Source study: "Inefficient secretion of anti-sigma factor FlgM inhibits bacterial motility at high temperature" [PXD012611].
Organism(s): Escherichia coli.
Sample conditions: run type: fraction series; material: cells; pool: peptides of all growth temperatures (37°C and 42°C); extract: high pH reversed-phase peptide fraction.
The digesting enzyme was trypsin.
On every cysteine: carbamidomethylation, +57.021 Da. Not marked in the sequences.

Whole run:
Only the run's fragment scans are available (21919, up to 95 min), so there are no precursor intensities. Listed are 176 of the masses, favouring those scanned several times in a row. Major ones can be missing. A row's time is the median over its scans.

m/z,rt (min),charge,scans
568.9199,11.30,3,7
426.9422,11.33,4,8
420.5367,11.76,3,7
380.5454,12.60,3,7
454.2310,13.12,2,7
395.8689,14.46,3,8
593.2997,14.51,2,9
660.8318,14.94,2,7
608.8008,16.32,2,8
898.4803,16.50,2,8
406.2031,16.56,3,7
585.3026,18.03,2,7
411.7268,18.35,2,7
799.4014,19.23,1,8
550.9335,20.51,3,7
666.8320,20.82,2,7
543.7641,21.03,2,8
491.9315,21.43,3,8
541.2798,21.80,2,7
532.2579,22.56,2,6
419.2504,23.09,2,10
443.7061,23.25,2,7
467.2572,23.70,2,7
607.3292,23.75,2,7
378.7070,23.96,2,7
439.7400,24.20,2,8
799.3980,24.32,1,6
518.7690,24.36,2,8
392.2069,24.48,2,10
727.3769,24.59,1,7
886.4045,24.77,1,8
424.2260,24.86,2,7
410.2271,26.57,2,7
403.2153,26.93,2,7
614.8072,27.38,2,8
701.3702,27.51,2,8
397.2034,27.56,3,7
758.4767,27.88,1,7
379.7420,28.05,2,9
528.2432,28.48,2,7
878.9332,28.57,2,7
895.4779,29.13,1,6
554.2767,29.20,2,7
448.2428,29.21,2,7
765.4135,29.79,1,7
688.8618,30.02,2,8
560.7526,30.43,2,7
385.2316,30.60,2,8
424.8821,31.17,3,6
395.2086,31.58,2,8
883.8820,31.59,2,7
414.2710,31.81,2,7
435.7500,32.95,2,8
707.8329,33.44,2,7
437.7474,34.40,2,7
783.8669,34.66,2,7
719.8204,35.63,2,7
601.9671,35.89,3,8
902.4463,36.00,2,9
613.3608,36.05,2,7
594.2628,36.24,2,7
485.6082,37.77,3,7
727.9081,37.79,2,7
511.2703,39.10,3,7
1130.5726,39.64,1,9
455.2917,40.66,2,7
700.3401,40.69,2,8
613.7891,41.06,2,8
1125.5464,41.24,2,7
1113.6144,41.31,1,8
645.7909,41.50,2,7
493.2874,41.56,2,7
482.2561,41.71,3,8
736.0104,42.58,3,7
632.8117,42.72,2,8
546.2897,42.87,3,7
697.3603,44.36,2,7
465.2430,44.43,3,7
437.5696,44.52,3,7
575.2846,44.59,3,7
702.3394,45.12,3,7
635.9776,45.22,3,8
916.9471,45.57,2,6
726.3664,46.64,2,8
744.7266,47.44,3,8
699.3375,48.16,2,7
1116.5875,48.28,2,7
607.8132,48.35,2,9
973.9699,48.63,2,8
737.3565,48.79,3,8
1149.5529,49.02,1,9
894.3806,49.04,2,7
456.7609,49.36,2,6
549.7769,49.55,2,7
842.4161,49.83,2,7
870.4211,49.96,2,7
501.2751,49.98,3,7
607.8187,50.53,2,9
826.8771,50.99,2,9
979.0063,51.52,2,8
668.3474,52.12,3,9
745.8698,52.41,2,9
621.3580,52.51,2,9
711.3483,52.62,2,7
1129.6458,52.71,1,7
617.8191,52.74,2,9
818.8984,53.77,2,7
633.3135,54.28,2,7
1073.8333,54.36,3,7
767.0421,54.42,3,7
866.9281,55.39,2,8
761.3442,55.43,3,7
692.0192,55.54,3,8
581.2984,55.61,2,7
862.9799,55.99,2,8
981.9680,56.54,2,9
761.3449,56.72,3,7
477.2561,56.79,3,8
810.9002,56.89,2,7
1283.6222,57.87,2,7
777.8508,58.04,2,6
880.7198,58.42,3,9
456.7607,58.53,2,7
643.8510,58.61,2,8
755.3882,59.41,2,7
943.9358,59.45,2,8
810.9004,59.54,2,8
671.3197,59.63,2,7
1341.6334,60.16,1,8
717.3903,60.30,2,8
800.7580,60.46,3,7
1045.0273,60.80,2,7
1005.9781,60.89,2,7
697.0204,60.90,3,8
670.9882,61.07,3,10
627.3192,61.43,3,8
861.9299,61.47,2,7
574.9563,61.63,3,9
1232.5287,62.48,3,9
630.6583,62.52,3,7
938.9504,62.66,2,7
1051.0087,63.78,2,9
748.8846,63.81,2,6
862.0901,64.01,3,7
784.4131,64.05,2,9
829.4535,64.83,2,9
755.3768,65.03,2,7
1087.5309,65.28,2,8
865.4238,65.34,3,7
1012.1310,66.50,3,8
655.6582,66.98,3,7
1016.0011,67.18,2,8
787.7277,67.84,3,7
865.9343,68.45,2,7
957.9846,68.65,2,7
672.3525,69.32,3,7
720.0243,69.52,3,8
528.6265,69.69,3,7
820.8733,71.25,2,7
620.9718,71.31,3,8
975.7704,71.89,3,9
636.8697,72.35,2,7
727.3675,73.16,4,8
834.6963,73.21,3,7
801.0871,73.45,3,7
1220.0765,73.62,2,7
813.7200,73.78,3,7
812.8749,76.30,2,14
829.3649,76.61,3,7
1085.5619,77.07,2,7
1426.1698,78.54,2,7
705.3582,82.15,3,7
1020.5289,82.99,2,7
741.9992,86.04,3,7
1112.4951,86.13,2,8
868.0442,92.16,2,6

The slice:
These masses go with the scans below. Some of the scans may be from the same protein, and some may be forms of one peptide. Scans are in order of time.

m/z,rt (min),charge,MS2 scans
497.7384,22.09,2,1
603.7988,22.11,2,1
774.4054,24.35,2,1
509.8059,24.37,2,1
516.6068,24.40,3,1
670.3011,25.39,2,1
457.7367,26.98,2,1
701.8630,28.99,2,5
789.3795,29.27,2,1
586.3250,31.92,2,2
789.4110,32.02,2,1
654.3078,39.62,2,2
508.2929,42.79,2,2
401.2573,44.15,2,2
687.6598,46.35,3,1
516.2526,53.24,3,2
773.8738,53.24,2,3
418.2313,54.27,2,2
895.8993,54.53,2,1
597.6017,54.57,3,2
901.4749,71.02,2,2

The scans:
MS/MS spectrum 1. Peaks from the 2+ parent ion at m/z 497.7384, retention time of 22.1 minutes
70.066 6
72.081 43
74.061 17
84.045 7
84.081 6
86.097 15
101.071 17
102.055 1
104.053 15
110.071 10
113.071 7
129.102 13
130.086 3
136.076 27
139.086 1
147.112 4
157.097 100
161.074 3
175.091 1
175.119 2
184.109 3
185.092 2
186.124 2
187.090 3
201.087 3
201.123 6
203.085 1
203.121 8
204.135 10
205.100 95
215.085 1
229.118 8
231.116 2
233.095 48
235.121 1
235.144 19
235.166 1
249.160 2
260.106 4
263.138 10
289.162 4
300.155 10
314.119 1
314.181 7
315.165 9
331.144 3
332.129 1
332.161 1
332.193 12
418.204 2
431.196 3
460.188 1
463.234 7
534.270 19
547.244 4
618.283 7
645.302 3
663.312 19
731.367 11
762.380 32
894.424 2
Peak labels: y1 +K 147.112; y2 +G 204.135; y3 +Q 332.193; y4 +M 463.234; y5 +A 534.270; y6 +E 663.312; y7 +V 762.380; b2 +TM 233.095; b3 +V 332.161; y1-H2O 129.102; y1-NH3 130.086; y2-H2O 186.124; y3-H2O 314.181; y3-NH3 315.165; y6-H2O 645.302; b2-H2O 215.085; a1 74.061; a2 205.100; internal AM-CO 175.091; internal EA 201.087; internal VE-CO 201.123; internal AM 203.085; internal MV-CO 203.121; internal VE 229.118; internal MV 231.116; internal MQ 260.106; internal VEA 300.155; internal EAM-H2O 314.119; internal AMQ 331.144; internal EAM 332.129; internal MVEA 431.196; internal EAMQ 460.188; imm V 72.081; imm E-H2O 84.045; imm K-NH3 84.081; imm Q 101.071; imm E 102.055; imm M 104.053
Candidate: TMVEAMQGK
Certainty: high
Further peaks fit a co-eluting peptide: VYLAEEGGR [z=2] - y1 175.119; b2 263.138; y3 289.162; y4 418.204; y5 547.244; y6 618.283; y7 731.367; y8 894.424

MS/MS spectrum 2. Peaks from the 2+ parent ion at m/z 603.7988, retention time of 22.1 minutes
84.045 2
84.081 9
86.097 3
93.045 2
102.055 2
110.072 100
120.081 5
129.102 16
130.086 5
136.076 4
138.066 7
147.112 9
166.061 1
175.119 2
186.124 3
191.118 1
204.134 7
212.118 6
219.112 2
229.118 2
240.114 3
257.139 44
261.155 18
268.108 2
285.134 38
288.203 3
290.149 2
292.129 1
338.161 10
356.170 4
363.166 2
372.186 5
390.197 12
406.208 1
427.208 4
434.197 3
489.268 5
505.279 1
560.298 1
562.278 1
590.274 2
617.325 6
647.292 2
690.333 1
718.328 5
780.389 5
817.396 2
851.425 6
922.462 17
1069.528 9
Peak labels: y1 +K 147.112; y2 +G 204.134; y3 +G 261.155; y4 +E 390.197; y5 +V 489.268; y6 +A 560.298; y7 +G 617.325; y8 +Y 780.389; y9 +A 851.425; y10 +A 922.462; y11 +F 1069.528; b2 +HF 285.134; b3 +A 356.170; b4 +A 427.208; b5 +Y 590.274; b6 +G 647.292; b7 +A 718.328; b8 +V 817.396; y1-H2O 129.102; y1-NH3 130.086; y2-H2O 186.124; y4-H2O 372.186; b3-H2O 338.161; a2 257.139; a5 562.278; a7 690.333; internal FA-CO 191.118; internal FA 219.112; internal VE 229.118; internal FAA 290.149; internal AYG 292.129; internal AAYG 363.166; imm E-H2O 84.045; imm K-NH3 84.081; imm E 102.055; imm H 110.072; imm F 120.081; imm Y 136.076
Candidate: HFAAYGAVEGGK
Certainty: high

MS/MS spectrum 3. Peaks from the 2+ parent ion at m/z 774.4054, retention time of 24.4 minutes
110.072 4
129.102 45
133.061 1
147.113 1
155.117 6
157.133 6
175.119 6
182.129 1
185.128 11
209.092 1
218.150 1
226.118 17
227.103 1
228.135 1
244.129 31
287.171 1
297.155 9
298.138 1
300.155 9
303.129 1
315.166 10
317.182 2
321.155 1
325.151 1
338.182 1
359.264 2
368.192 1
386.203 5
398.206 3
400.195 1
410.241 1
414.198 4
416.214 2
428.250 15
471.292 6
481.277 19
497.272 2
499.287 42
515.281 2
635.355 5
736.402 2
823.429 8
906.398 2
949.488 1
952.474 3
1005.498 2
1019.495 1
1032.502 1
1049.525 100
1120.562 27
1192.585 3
Peak labels: y1 +R 175.119; y2 +Y 338.182; y5 +PTV 635.355; y6 +T 736.402; y7 +S 823.429; y8 +E 952.474; y9 +P 1049.525; y10 +A 1120.562; b2 +LA 185.128; b3 +D 300.155; b4 +K 428.250; b5 +A 499.287; y2-NH3 321.155; y9-NH3 1032.502; b4-H2O 410.241; b5-H2O 481.277; a2 157.133; a5 471.292; internal PE-H2O 209.092; internal PE 227.103; internal DK 244.129; internal APE 298.138; internal ADK 315.166; internal ADKA 386.203
Candidate: LADKAPESTPTVYR
Certainty: high

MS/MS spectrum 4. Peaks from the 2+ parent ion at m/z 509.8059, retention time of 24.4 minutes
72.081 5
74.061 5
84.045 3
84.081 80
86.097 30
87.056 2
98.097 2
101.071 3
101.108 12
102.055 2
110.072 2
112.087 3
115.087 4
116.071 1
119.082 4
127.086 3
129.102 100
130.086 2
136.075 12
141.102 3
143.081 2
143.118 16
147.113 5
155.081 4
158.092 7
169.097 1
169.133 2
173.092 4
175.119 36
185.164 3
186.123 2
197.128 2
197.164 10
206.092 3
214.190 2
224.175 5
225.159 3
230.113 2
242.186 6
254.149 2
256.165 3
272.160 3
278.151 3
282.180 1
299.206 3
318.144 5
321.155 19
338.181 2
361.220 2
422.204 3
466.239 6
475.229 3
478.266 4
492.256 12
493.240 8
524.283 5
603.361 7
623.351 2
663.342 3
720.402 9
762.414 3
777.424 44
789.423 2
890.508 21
Peak labels: y1 +R 175.119; y3 +SV 361.220; y4 +Y 524.283; y5 +V 623.351; y6 +P 720.402; y7 +G 777.424; y8 +L 890.508; b2 +KL 242.186; b3 +G 299.206; y1-NH3 158.092; b2-H2O 224.175; b2-NH3 225.159; b3-NH3 282.180; a1 101.108; a2 214.190; internal GPV 254.149; imm V 72.081; imm K-NH3 84.081; imm L/I 86.097; imm R-NH3 112.087; imm Y 136.075
Candidate: KLGPVYSVR
Certainty: high

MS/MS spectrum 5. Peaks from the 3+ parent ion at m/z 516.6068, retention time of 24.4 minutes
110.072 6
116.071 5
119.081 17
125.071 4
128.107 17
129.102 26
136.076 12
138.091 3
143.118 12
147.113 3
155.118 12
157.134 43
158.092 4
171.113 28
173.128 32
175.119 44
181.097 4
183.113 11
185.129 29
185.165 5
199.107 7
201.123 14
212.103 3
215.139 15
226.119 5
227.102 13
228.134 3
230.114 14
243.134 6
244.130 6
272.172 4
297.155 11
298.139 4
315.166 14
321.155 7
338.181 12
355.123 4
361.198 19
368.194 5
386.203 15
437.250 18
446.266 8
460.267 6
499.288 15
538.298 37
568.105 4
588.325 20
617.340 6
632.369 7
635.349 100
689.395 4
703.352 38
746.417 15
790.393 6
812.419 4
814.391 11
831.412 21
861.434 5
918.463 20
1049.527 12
Same neutral mass as scan 3, in a different charge state and at about the same time. The peaks in common include scan 3's b2, b5, y1, y2, y5 and y9.
Peak labels: y1 +R 175.119; y2 +Y 338.181; y3 +V 437.250; y4 +T 538.298; y5 +P 635.349; y9 1049.527; b2 +LA 185.129; b5 +DKA 499.288; b8 +PES 812.419; y1-NH3 158.092; y2-NH3 321.155; y5-H2O 617.340; a2 157.134; internal TP-CO 171.113; internal TV-CO 173.128; internal TP-H2O 181.097; internal TV-H2O 183.113; internal TP 199.107; internal TV 201.123; internal PE 227.102; internal DK 244.130; internal APE 298.139; internal ADK 315.166; internal ADKA 386.203; imm Y 136.076
Candidate: LADKAPESTPTVYR
Certainty: high

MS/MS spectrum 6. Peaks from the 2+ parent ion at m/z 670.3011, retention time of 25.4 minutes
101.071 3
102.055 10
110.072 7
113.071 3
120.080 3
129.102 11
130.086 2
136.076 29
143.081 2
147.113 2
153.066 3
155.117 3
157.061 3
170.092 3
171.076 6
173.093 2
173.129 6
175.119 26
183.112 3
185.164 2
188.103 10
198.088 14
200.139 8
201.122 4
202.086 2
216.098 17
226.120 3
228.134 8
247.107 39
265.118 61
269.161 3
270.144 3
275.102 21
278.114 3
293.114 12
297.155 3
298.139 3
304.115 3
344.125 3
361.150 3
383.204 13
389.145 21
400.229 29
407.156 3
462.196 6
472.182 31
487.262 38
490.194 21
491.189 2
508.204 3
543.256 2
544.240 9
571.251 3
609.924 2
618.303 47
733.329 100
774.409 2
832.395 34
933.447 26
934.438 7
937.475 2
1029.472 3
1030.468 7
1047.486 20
Peak labels: y1 +R 175.119; y3 +PQ 400.229; y4 +S 487.262; y5 +M 618.303; y6 +D 733.329; y7 +V 832.395; y8 +T 933.447; y9 +N 1047.486; b2 +EY 293.114; b3 +N 407.156; b4 +T 508.204; y3-NH3 383.204; y9-H2O 1029.472; y9-NH3 1030.468; b2-H2O 275.102; b3-H2O 389.145; b4-H2O 490.194; a1 102.055; a2 265.118; internal TV-CO 173.129; internal TV-H2O 183.112; internal NT-CO 188.103; internal NT-H2O 198.088; internal TV 201.122; internal NT 216.098; internal PQ 226.120; internal YN 278.114; imm Q 101.071; imm Y 136.076
Candidate: EYNTVDMSPQR
Certainty: high

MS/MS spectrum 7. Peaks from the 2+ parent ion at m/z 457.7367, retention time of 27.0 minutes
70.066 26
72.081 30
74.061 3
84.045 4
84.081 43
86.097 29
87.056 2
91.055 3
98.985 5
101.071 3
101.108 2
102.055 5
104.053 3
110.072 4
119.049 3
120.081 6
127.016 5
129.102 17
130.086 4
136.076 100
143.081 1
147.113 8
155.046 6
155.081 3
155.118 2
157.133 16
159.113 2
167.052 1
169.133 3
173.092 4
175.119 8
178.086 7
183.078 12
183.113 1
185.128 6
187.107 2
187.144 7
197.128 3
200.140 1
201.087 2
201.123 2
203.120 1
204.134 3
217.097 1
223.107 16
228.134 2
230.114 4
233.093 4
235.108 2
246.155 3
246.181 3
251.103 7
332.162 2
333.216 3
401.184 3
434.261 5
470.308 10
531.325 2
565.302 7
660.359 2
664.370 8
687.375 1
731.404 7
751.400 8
Peak labels: y1 +K 147.113; y2 +V 246.181; y3 +S 333.216; y4 +T 434.261; y5 +M 565.302; y6 +V 664.370; y7 +S 751.400; b2 +YS 251.103; y1-H2O 129.102; y1-NH3 130.086; b2-H2O 233.093; b3-H2O 332.162; a2 223.107; internal SV-CO 159.113; internal SV 187.107; imm V 72.081; imm T 74.061; imm K-NH3 84.081; imm K 101.108; imm M 104.053; imm Y 136.076
Candidate: YSVMTSVK
Certainty: high

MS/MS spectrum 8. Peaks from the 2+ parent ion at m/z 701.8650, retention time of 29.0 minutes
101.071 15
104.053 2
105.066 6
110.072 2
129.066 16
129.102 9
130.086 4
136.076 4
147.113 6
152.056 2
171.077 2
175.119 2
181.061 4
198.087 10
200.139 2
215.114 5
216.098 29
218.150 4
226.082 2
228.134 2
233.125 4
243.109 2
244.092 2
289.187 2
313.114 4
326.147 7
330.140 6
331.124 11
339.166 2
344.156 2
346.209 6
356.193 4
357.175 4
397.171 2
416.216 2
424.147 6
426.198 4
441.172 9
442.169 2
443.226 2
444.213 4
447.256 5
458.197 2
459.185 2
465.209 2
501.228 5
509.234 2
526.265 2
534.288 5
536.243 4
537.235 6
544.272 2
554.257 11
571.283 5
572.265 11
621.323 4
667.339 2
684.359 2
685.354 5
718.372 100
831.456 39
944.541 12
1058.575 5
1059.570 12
Peak labels: y1 +K 147.113; y2 +A 218.150; y3 +A 289.187; y4 +G 346.209; y5 +T 447.256; y6 +S 534.288; y7 +S 621.323; y8 +P 718.372; y9 +I 831.456; y10 +I 944.541; y11 +N 1058.575; b2 +GA 129.066; b3 +S 216.098; b4 +Q 344.156; b5 +N 458.197; b6 +I 571.283; y1-H2O 129.102; y1-NH3 130.086; y2-H2O 200.139; b3-H2O 198.087; b4-H2O 326.147; b5-NH3 441.172; b6-NH3 554.257; b7-NH3 667.339; a2 101.071; internal QN-CO 215.114; internal NI 228.134; internal QN 243.109; internal SQN 330.140; internal QNI 356.193; internal SQNI 443.226; internal PSSTGA 501.228; y11 isotope 1059.570
Candidate: GASQNIIPSSTGAAK via the M+1 peak
Certainty: fairly high

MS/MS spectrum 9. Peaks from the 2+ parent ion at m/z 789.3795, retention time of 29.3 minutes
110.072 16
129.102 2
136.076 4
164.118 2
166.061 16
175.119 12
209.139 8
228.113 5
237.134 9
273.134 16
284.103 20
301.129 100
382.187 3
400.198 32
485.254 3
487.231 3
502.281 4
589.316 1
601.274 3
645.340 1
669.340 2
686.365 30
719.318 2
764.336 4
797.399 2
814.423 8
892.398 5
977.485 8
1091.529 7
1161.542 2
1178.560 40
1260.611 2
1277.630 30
Peak labels: y1 +R 175.119; y4 +PMV 502.281; y5 +S 589.316; y6 +P 686.365; y7 +Q 814.423; y8 +Y 977.485; y9 +N 1091.529; y10 +S 1178.560; y11 +V 1277.630; b2 +YH 301.129; b3 +V 400.198; b4 +S 487.231; b5 +N 601.274; b6 +Y 764.336; b7 +Q 892.398; y4-NH3 485.254; y6-NH3 669.340; y7-NH3 797.399; y10-NH3 1161.542; y11-NH3 1260.611; b3-H2O 382.187; a2 273.134; internal HV-CO 209.139; internal HV 237.134; imm H 110.072; imm Y 136.076
Candidate: YHVSNYQPSPMVR
Certainty: high

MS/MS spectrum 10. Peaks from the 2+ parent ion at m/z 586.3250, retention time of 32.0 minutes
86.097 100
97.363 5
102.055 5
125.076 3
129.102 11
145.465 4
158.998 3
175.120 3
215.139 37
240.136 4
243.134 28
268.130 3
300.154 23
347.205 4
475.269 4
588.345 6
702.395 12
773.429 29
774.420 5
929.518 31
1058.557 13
Peak labels: y1 +R 175.120; y3 +AT 347.205; y4 +Q 475.269; y5 +L 588.345; y6 +N 702.395; y7 +A 773.429; y9 +GV 929.518; y10 +E 1058.557; b2 +IE 243.134; b3 +G 300.154; a2 215.139; imm L/I 86.097; imm E 102.055
Candidate: IEGVANLQATR
Certainty: high

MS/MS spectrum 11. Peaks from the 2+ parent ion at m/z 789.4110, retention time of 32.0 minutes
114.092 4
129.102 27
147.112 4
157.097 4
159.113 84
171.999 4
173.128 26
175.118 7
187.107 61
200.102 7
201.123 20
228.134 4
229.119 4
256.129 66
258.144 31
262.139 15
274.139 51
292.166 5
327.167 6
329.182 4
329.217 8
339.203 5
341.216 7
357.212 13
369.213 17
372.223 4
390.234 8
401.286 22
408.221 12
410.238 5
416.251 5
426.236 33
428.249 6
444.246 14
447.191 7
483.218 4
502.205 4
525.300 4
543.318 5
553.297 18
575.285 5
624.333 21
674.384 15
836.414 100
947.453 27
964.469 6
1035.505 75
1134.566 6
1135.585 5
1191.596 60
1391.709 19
Peak labels: y1 +K 147.112; y2 +D 262.139; y3 +K 390.234; y4 +Y 553.297; y5 +A 624.333; y7 +PD 836.414; y8 +Q 964.469; y9 +A 1035.505; y10 +V 1134.566; y11 +G 1191.596; y13 +SL 1391.709; b2 +SV 187.107; b3 +S 274.139; b5 +LG 444.246; b6 +V 543.318; y1-H2O 129.102; y3-H2O 372.223; y8-NH3 947.453; b3-H2O 256.129; b4-H2O 369.213; b5-H2O 426.236; b6-H2O 525.300; a2 159.113; a5 416.251; internal GV 157.097; internal SL-CO 173.128; internal AQ 200.102; internal SL 201.123; internal GVA 228.134; internal SLG 258.144; internal YK 292.166; internal LGVA 341.216; internal VSLG 357.212
Candidate: SVSLGVAQPDAYKDK
Certainty: high

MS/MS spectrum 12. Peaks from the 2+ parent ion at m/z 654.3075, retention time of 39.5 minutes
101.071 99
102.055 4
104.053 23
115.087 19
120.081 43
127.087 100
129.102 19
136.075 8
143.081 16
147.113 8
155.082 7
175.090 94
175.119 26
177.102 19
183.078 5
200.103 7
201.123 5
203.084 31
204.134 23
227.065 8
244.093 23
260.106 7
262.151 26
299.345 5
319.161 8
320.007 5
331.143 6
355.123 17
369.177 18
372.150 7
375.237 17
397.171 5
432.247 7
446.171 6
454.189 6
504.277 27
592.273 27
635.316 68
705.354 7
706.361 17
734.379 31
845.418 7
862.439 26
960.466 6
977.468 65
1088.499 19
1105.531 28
Peak labels: y1 +R 175.119; y2 +S 262.151; y3 +L 375.237; y4 +E 504.277; y5 +M 635.316; y6 +V 734.379; y7 +Q 862.439; y8 +D 977.468; y9 +Q 1105.531; b2 +AM 203.084; b3 +Q 331.143; b4 +D 446.171; y7-NH3 845.418; y9-NH3 1088.499; a2 175.090; internal LS 201.123; internal QD 244.093; internal MQ 260.106; internal QDQ 372.150; imm Q 101.071; imm E 102.055; imm M 104.053
Candidate: AMQDQVMELSR
Certainty: high

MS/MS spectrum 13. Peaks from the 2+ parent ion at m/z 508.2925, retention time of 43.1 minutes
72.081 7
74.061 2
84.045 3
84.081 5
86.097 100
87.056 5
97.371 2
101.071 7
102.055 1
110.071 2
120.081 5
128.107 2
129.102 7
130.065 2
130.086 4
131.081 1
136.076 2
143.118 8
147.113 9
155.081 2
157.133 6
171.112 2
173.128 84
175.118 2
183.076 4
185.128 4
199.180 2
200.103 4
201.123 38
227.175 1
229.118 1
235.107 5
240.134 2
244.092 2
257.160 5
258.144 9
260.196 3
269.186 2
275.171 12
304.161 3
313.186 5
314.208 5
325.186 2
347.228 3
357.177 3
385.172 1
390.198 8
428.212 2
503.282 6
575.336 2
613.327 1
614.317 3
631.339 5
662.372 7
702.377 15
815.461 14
Peak labels: y1 +K 147.113; y2 +Q 275.171; y3 +D 390.198; y4 +L 503.282; y5 +Q 631.339; y6 +A 702.377; y7 +L 815.461; b2 +SL 201.123; b3 +L 314.208; y1-H2O 129.102; y1-NH3 130.086; y2-H2O 257.160; y2-NH3 258.144; y5-H2O 613.327; y5-NH3 614.317; a2 173.128; internal LA-CO 157.133; internal LA 185.128; internal LL-CO 199.180; internal AQ 200.103; internal LL 227.175; internal LD 229.118; internal DQ 244.092; internal LAQ 313.186; internal QLD 357.177; internal AQLD 428.212; imm Q-NH3 84.045; imm K-NH3 84.081; imm L/I 86.097; imm Q 101.071
Candidate: SLLAQLDQK
Certainty: high

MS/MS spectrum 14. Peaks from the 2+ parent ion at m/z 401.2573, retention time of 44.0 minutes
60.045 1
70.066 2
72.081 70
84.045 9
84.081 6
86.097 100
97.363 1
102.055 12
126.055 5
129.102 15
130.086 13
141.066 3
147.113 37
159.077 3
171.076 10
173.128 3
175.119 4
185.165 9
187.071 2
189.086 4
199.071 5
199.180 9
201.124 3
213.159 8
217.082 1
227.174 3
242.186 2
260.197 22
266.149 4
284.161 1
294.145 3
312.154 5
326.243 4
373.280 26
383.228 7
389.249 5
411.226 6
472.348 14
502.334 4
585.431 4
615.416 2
Peak labels: y1 +K 147.113; y2 +L 260.197; y3 +L 373.280; y4 +V 472.348; y5 +L 585.431; b2 +ES 217.082; y1-H2O 129.102; y1-NH3 130.086; y2-H2O 242.186; b2-H2O 199.071; b3-H2O 312.154; b4-H2O 411.226; a1 102.055; a2 189.086; internal SL-CO 173.128; internal LV-CO 185.165; internal LL-CO 199.180; internal SL 201.124; internal LV 213.159; internal LL 227.174; internal LVL 326.243; imm S 60.045; imm V 72.081; imm E-H2O 84.045; imm K-NH3 84.081; imm L/I 86.097
Candidate: ESLVLLK
Certainty: high

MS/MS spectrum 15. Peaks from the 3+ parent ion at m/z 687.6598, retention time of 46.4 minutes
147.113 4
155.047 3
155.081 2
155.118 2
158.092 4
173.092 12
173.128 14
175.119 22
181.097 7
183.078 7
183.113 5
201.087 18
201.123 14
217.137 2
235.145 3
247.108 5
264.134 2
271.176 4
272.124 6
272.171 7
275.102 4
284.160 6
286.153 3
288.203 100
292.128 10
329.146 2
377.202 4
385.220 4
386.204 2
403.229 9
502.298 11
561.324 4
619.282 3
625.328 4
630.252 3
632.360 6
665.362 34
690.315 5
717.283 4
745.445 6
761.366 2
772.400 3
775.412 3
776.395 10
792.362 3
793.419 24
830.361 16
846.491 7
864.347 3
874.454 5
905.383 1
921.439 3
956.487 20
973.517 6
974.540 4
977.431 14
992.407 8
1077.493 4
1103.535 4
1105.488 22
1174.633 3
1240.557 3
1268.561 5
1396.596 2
Peak labels: y1 +R 175.119; y2 +I 288.203; y3 +D 403.229; y4 +V 502.298; y5 +Y 665.362; y6 +Q 793.419; y7 +Y 956.487; b2 +LS 201.123; b7 830.361; b8 +F 977.431; b9 +Q 1105.488; b10 +Y 1268.561; y1-NH3 158.092; y2-NH3 271.176; y3-H2O 385.220; y3-NH3 386.204; y6-H2O 775.412; y6-NH3 776.395; b2-H2O 183.113; a2 173.128; a9 1077.493; a10 1240.557; internal QY-CO 264.134; internal ER 286.153; internal QY 292.128
Candidate: LSNERDDFQYQYVDIR
Certainty: high
Further peaks fit a co-eluting peptide: AEAEQTLAALTEK [z=2] - y1 147.113; b2 201.087; b3 272.124; y3 377.202; y5 561.324; y6 632.360; y7 745.445; y8 846.491; y11 1174.633

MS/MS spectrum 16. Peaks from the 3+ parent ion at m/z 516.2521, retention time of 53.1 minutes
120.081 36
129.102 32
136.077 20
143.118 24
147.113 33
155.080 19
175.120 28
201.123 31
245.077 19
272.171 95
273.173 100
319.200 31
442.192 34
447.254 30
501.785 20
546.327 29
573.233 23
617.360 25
Peak labels: y1 +K 147.113; y3 +TA 319.200; y4 +Q 447.254; y5 +V 546.327; y6 +A 617.360; b4 442.192; b5 +M 573.233; y1-H2O 129.102; y2-NH3 201.123
Candidate: SPQEMIDEAVQTAK
Certainty: high

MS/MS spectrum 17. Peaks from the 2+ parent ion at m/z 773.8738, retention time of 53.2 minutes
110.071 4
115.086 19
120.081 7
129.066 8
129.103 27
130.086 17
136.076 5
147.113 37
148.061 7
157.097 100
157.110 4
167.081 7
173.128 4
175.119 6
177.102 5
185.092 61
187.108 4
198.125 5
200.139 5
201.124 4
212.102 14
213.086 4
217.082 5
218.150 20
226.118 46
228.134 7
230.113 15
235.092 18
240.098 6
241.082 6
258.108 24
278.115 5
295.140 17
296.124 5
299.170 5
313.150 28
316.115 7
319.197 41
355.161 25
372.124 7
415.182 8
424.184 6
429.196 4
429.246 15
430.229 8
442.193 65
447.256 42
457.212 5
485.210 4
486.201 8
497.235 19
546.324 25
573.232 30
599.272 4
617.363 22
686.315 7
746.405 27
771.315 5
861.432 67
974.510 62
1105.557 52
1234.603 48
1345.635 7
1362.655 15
The same neutral mass as scan 16, at another charge and at about the same time. The peaks in common include scan 16's b4, b5, y1, y3, y4, y5 and y6.
Peak labels: y1 +K 147.113; y2 +A 218.150; y3 +T 319.197; y4 +Q 447.256; y5 +V 546.324; y6 +A 617.363; y7 +E 746.405; y8 +D 861.432; y9 +I 974.510; y10 +M 1105.557; y11 +E 1234.603; y12 +Q 1362.655; b2 +SP 185.092; b3 +Q 313.150; b4 +E 442.193; b5 +M 573.232; b6 +I 686.315; y1-H2O 129.103; y1-NH3 130.086; y2-H2O 200.139; y2-NH3 201.124; y4-H2O 429.246; y4-NH3 430.229; y12-NH3 1345.635; b2-H2O 167.081; b3-H2O 295.140; b3-NH3 296.124; b4-H2O 424.184; a2 157.097; internal PQ-CO 198.125; internal QT-H2O 212.102; internal PQ 226.118; internal VQ 228.134; internal QT 230.113; internal QE-H2O 240.098; internal QE 258.108; internal AVQ 299.170; internal DEA 316.115; internal PQE 355.161; internal DEAV 415.182; internal IDEA 429.196; internal PQEM 486.201
Candidate: SPQEMIDEAVQTAK
Certainty: high

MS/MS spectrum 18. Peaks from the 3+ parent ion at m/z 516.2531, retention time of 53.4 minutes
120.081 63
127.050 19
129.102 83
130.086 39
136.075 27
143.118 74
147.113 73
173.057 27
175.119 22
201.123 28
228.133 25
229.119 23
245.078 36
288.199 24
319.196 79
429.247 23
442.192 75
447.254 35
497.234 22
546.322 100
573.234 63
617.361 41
The same precursor as scan 16 and at about the same time. The peaks in common include scan 16's b4, b5, y1, y3, y4, y5 and y6.
Peak labels: y1 +K 147.113; y3 +TA 319.196; y4 +Q 447.254; y5 +V 546.322; y6 +A 617.361; b4 442.192; b5 +M 573.234; y1-H2O 129.102; y1-NH3 130.086; y2-NH3 201.123; y4-H2O 429.247; internal VQ 228.133; internal ID 229.119; internal DE 245.078
Candidate: SPQEMIDEAVQTAK
Certainty: high

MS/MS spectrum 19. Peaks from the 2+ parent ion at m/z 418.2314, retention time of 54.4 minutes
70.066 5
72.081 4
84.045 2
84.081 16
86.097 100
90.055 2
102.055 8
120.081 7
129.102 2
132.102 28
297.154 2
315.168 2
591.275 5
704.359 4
Peak labels: y1 +L 132.102; b3 +KGE 315.168; b5 +FE 591.275; b6 +L 704.359; b3-H2O 297.154; imm E-H2O 84.045; imm K-NH3 84.081; imm L/I 86.097; imm E 102.055; imm F 120.081
Candidate: KGEFELL
Certainty: fairly high

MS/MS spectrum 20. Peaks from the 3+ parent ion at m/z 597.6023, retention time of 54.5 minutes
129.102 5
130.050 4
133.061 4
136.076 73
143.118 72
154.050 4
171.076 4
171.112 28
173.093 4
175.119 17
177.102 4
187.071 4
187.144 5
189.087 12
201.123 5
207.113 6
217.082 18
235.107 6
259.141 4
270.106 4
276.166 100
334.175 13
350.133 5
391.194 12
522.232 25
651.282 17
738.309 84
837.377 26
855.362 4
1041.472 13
Peak labels: y1 +R 175.119; y2 +T 276.166; y3 +D 391.194; y4 +M 522.232; y5 +E 651.282; y6 +S 738.309; y7 +V 837.377; y9 +GF 1041.472; b2 +AV 171.112; b3 +Y 334.175; y2-NH3 259.141; a2 143.118; internal AD 187.071; internal DT-CO 189.087; internal YA-CO 207.113; internal DT 217.082; internal YA 235.107; internal YAD 350.133; imm Y 136.076
Candidate: AVYADTEGFVSEMDTR
Certainty: high

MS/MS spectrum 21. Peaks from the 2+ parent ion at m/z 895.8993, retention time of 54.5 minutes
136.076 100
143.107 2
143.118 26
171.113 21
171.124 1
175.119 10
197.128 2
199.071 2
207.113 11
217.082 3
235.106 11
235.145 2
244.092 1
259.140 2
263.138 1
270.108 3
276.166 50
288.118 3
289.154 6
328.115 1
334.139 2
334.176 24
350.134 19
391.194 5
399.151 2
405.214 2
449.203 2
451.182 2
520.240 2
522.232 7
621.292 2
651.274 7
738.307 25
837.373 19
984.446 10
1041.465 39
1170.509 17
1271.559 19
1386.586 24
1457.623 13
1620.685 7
The same neutral mass as scan 20, at another charge and at about the same time. The peaks in common include that scan's y1, y2, y3, y4, y5, y6, y7 and y9.
Peak labels: y1 +R 175.119; y2 +T 276.166; y3 +D 391.194; y4 +M 522.232; y5 +E 651.274; y6 +S 738.307; y7 +V 837.373; y8 +F 984.446; y9 +G 1041.465; y10 +E 1170.509; y11 +T 1271.559; y12 +D 1386.586; y13 +A 1457.623; y14 +Y 1620.685; b2 +AV 171.113; b3 +Y 334.176; b4 +A 405.214; b5 +D 520.240; b6 +T 621.292; y2-NH3 259.140; a2 143.118; internal DT-H2O 199.071; internal YA-CO 207.113; internal DT 217.082; internal YA 235.106; internal VY-CO 235.145; internal VY 263.138; internal ADT-H2O 270.108; internal ADT 288.118; internal EGF 334.139; internal YAD 350.134; internal VYAD 449.203; internal YADT 451.182; imm Y 136.076
Candidate: AVYADTEGFVSEMDTR
Certainty: high

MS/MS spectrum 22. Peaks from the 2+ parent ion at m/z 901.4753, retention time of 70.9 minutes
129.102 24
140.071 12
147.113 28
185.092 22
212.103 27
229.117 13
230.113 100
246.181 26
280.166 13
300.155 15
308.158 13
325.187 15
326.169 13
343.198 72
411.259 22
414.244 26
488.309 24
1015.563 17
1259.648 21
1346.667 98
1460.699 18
Peak labels: y1 +K 147.113; y2 +V 246.181; y4 +EI 488.309; y9 1015.563; y11 +DE 1259.648; y12 +S 1346.667; b2 +QT 230.113; b3 +L 343.198; y1-H2O 129.102; b2-H2O 212.103; b3-H2O 325.187; b3-NH3 326.169; internal VE 229.117
Candidate: QTLLSDEDAELVEIVK
Certainty: high

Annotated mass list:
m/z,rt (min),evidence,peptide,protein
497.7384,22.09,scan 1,TMVEAMQGK,bglX
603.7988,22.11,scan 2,HFAAYGAVEGGK,bglX
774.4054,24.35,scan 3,LADKAPESTPTVYR,deoA
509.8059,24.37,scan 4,KLGPVYSVR,yggE
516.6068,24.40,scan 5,LADKAPESTPTVYR,deoA
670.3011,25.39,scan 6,EYNTVDMSPQR,bglX
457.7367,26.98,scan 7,YSVMTSVK,bglX
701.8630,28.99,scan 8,GASQNIIPSSTGAAK via the M+1 peak,gapA
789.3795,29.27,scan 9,YHVSNYQPSPMVR,yggE
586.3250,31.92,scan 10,IEGVANLQATR,nanE
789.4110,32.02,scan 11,SVSLGVAQPDAYKDK,yggE
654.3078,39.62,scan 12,AMQDQVMELSR,bglX
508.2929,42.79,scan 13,SLLAQLDQK,nanE
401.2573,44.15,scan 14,ESLVLLK,bglX
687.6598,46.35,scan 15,LSNERDDFQYQYVDIR,grxA
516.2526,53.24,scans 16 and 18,SPQEMIDEAVQTAK,bglX
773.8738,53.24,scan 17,SPQEMIDEAVQTAK,bglX
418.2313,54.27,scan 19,KGEFELL,bglX
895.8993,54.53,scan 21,AVYADTEGFVSEMDTR,deoA
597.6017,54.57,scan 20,AVYADTEGFVSEMDTR,deoA
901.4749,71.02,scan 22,QTLLSDEDAELVEIVK,relB

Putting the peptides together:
- Scans 1, 2, 6, 7, 12, 14, 16, 17, 18 and 19: 8 peptides of Periplasmic beta-glucosidase (bglX, P33363). These scans cover residues 91-101, 187-195, 201-231, 393-399, 487-500 and 759-765 of its 765 residues.
- Scans 3, 5, 20 and 21: 2 peptides of Thymidine phosphorylase (deoA, Q8XB35). These scans cover residues 342-357 and 423-436 of its 440 residues.
- Scans 4, 9 and 11: 3 peptides of Uncharacterized protein YggE (yggE, P0ADS7). These scans cover residues 142-156 and 179-200 of its 246 residues.
- Scans 10 and 13: 2 peptides of Putative N-acetylmannosamine-6-phosphate 2-epimerase (nanE, Q8X9G9). These scans cover residues 2-10 and 52-62 of its 229 residues.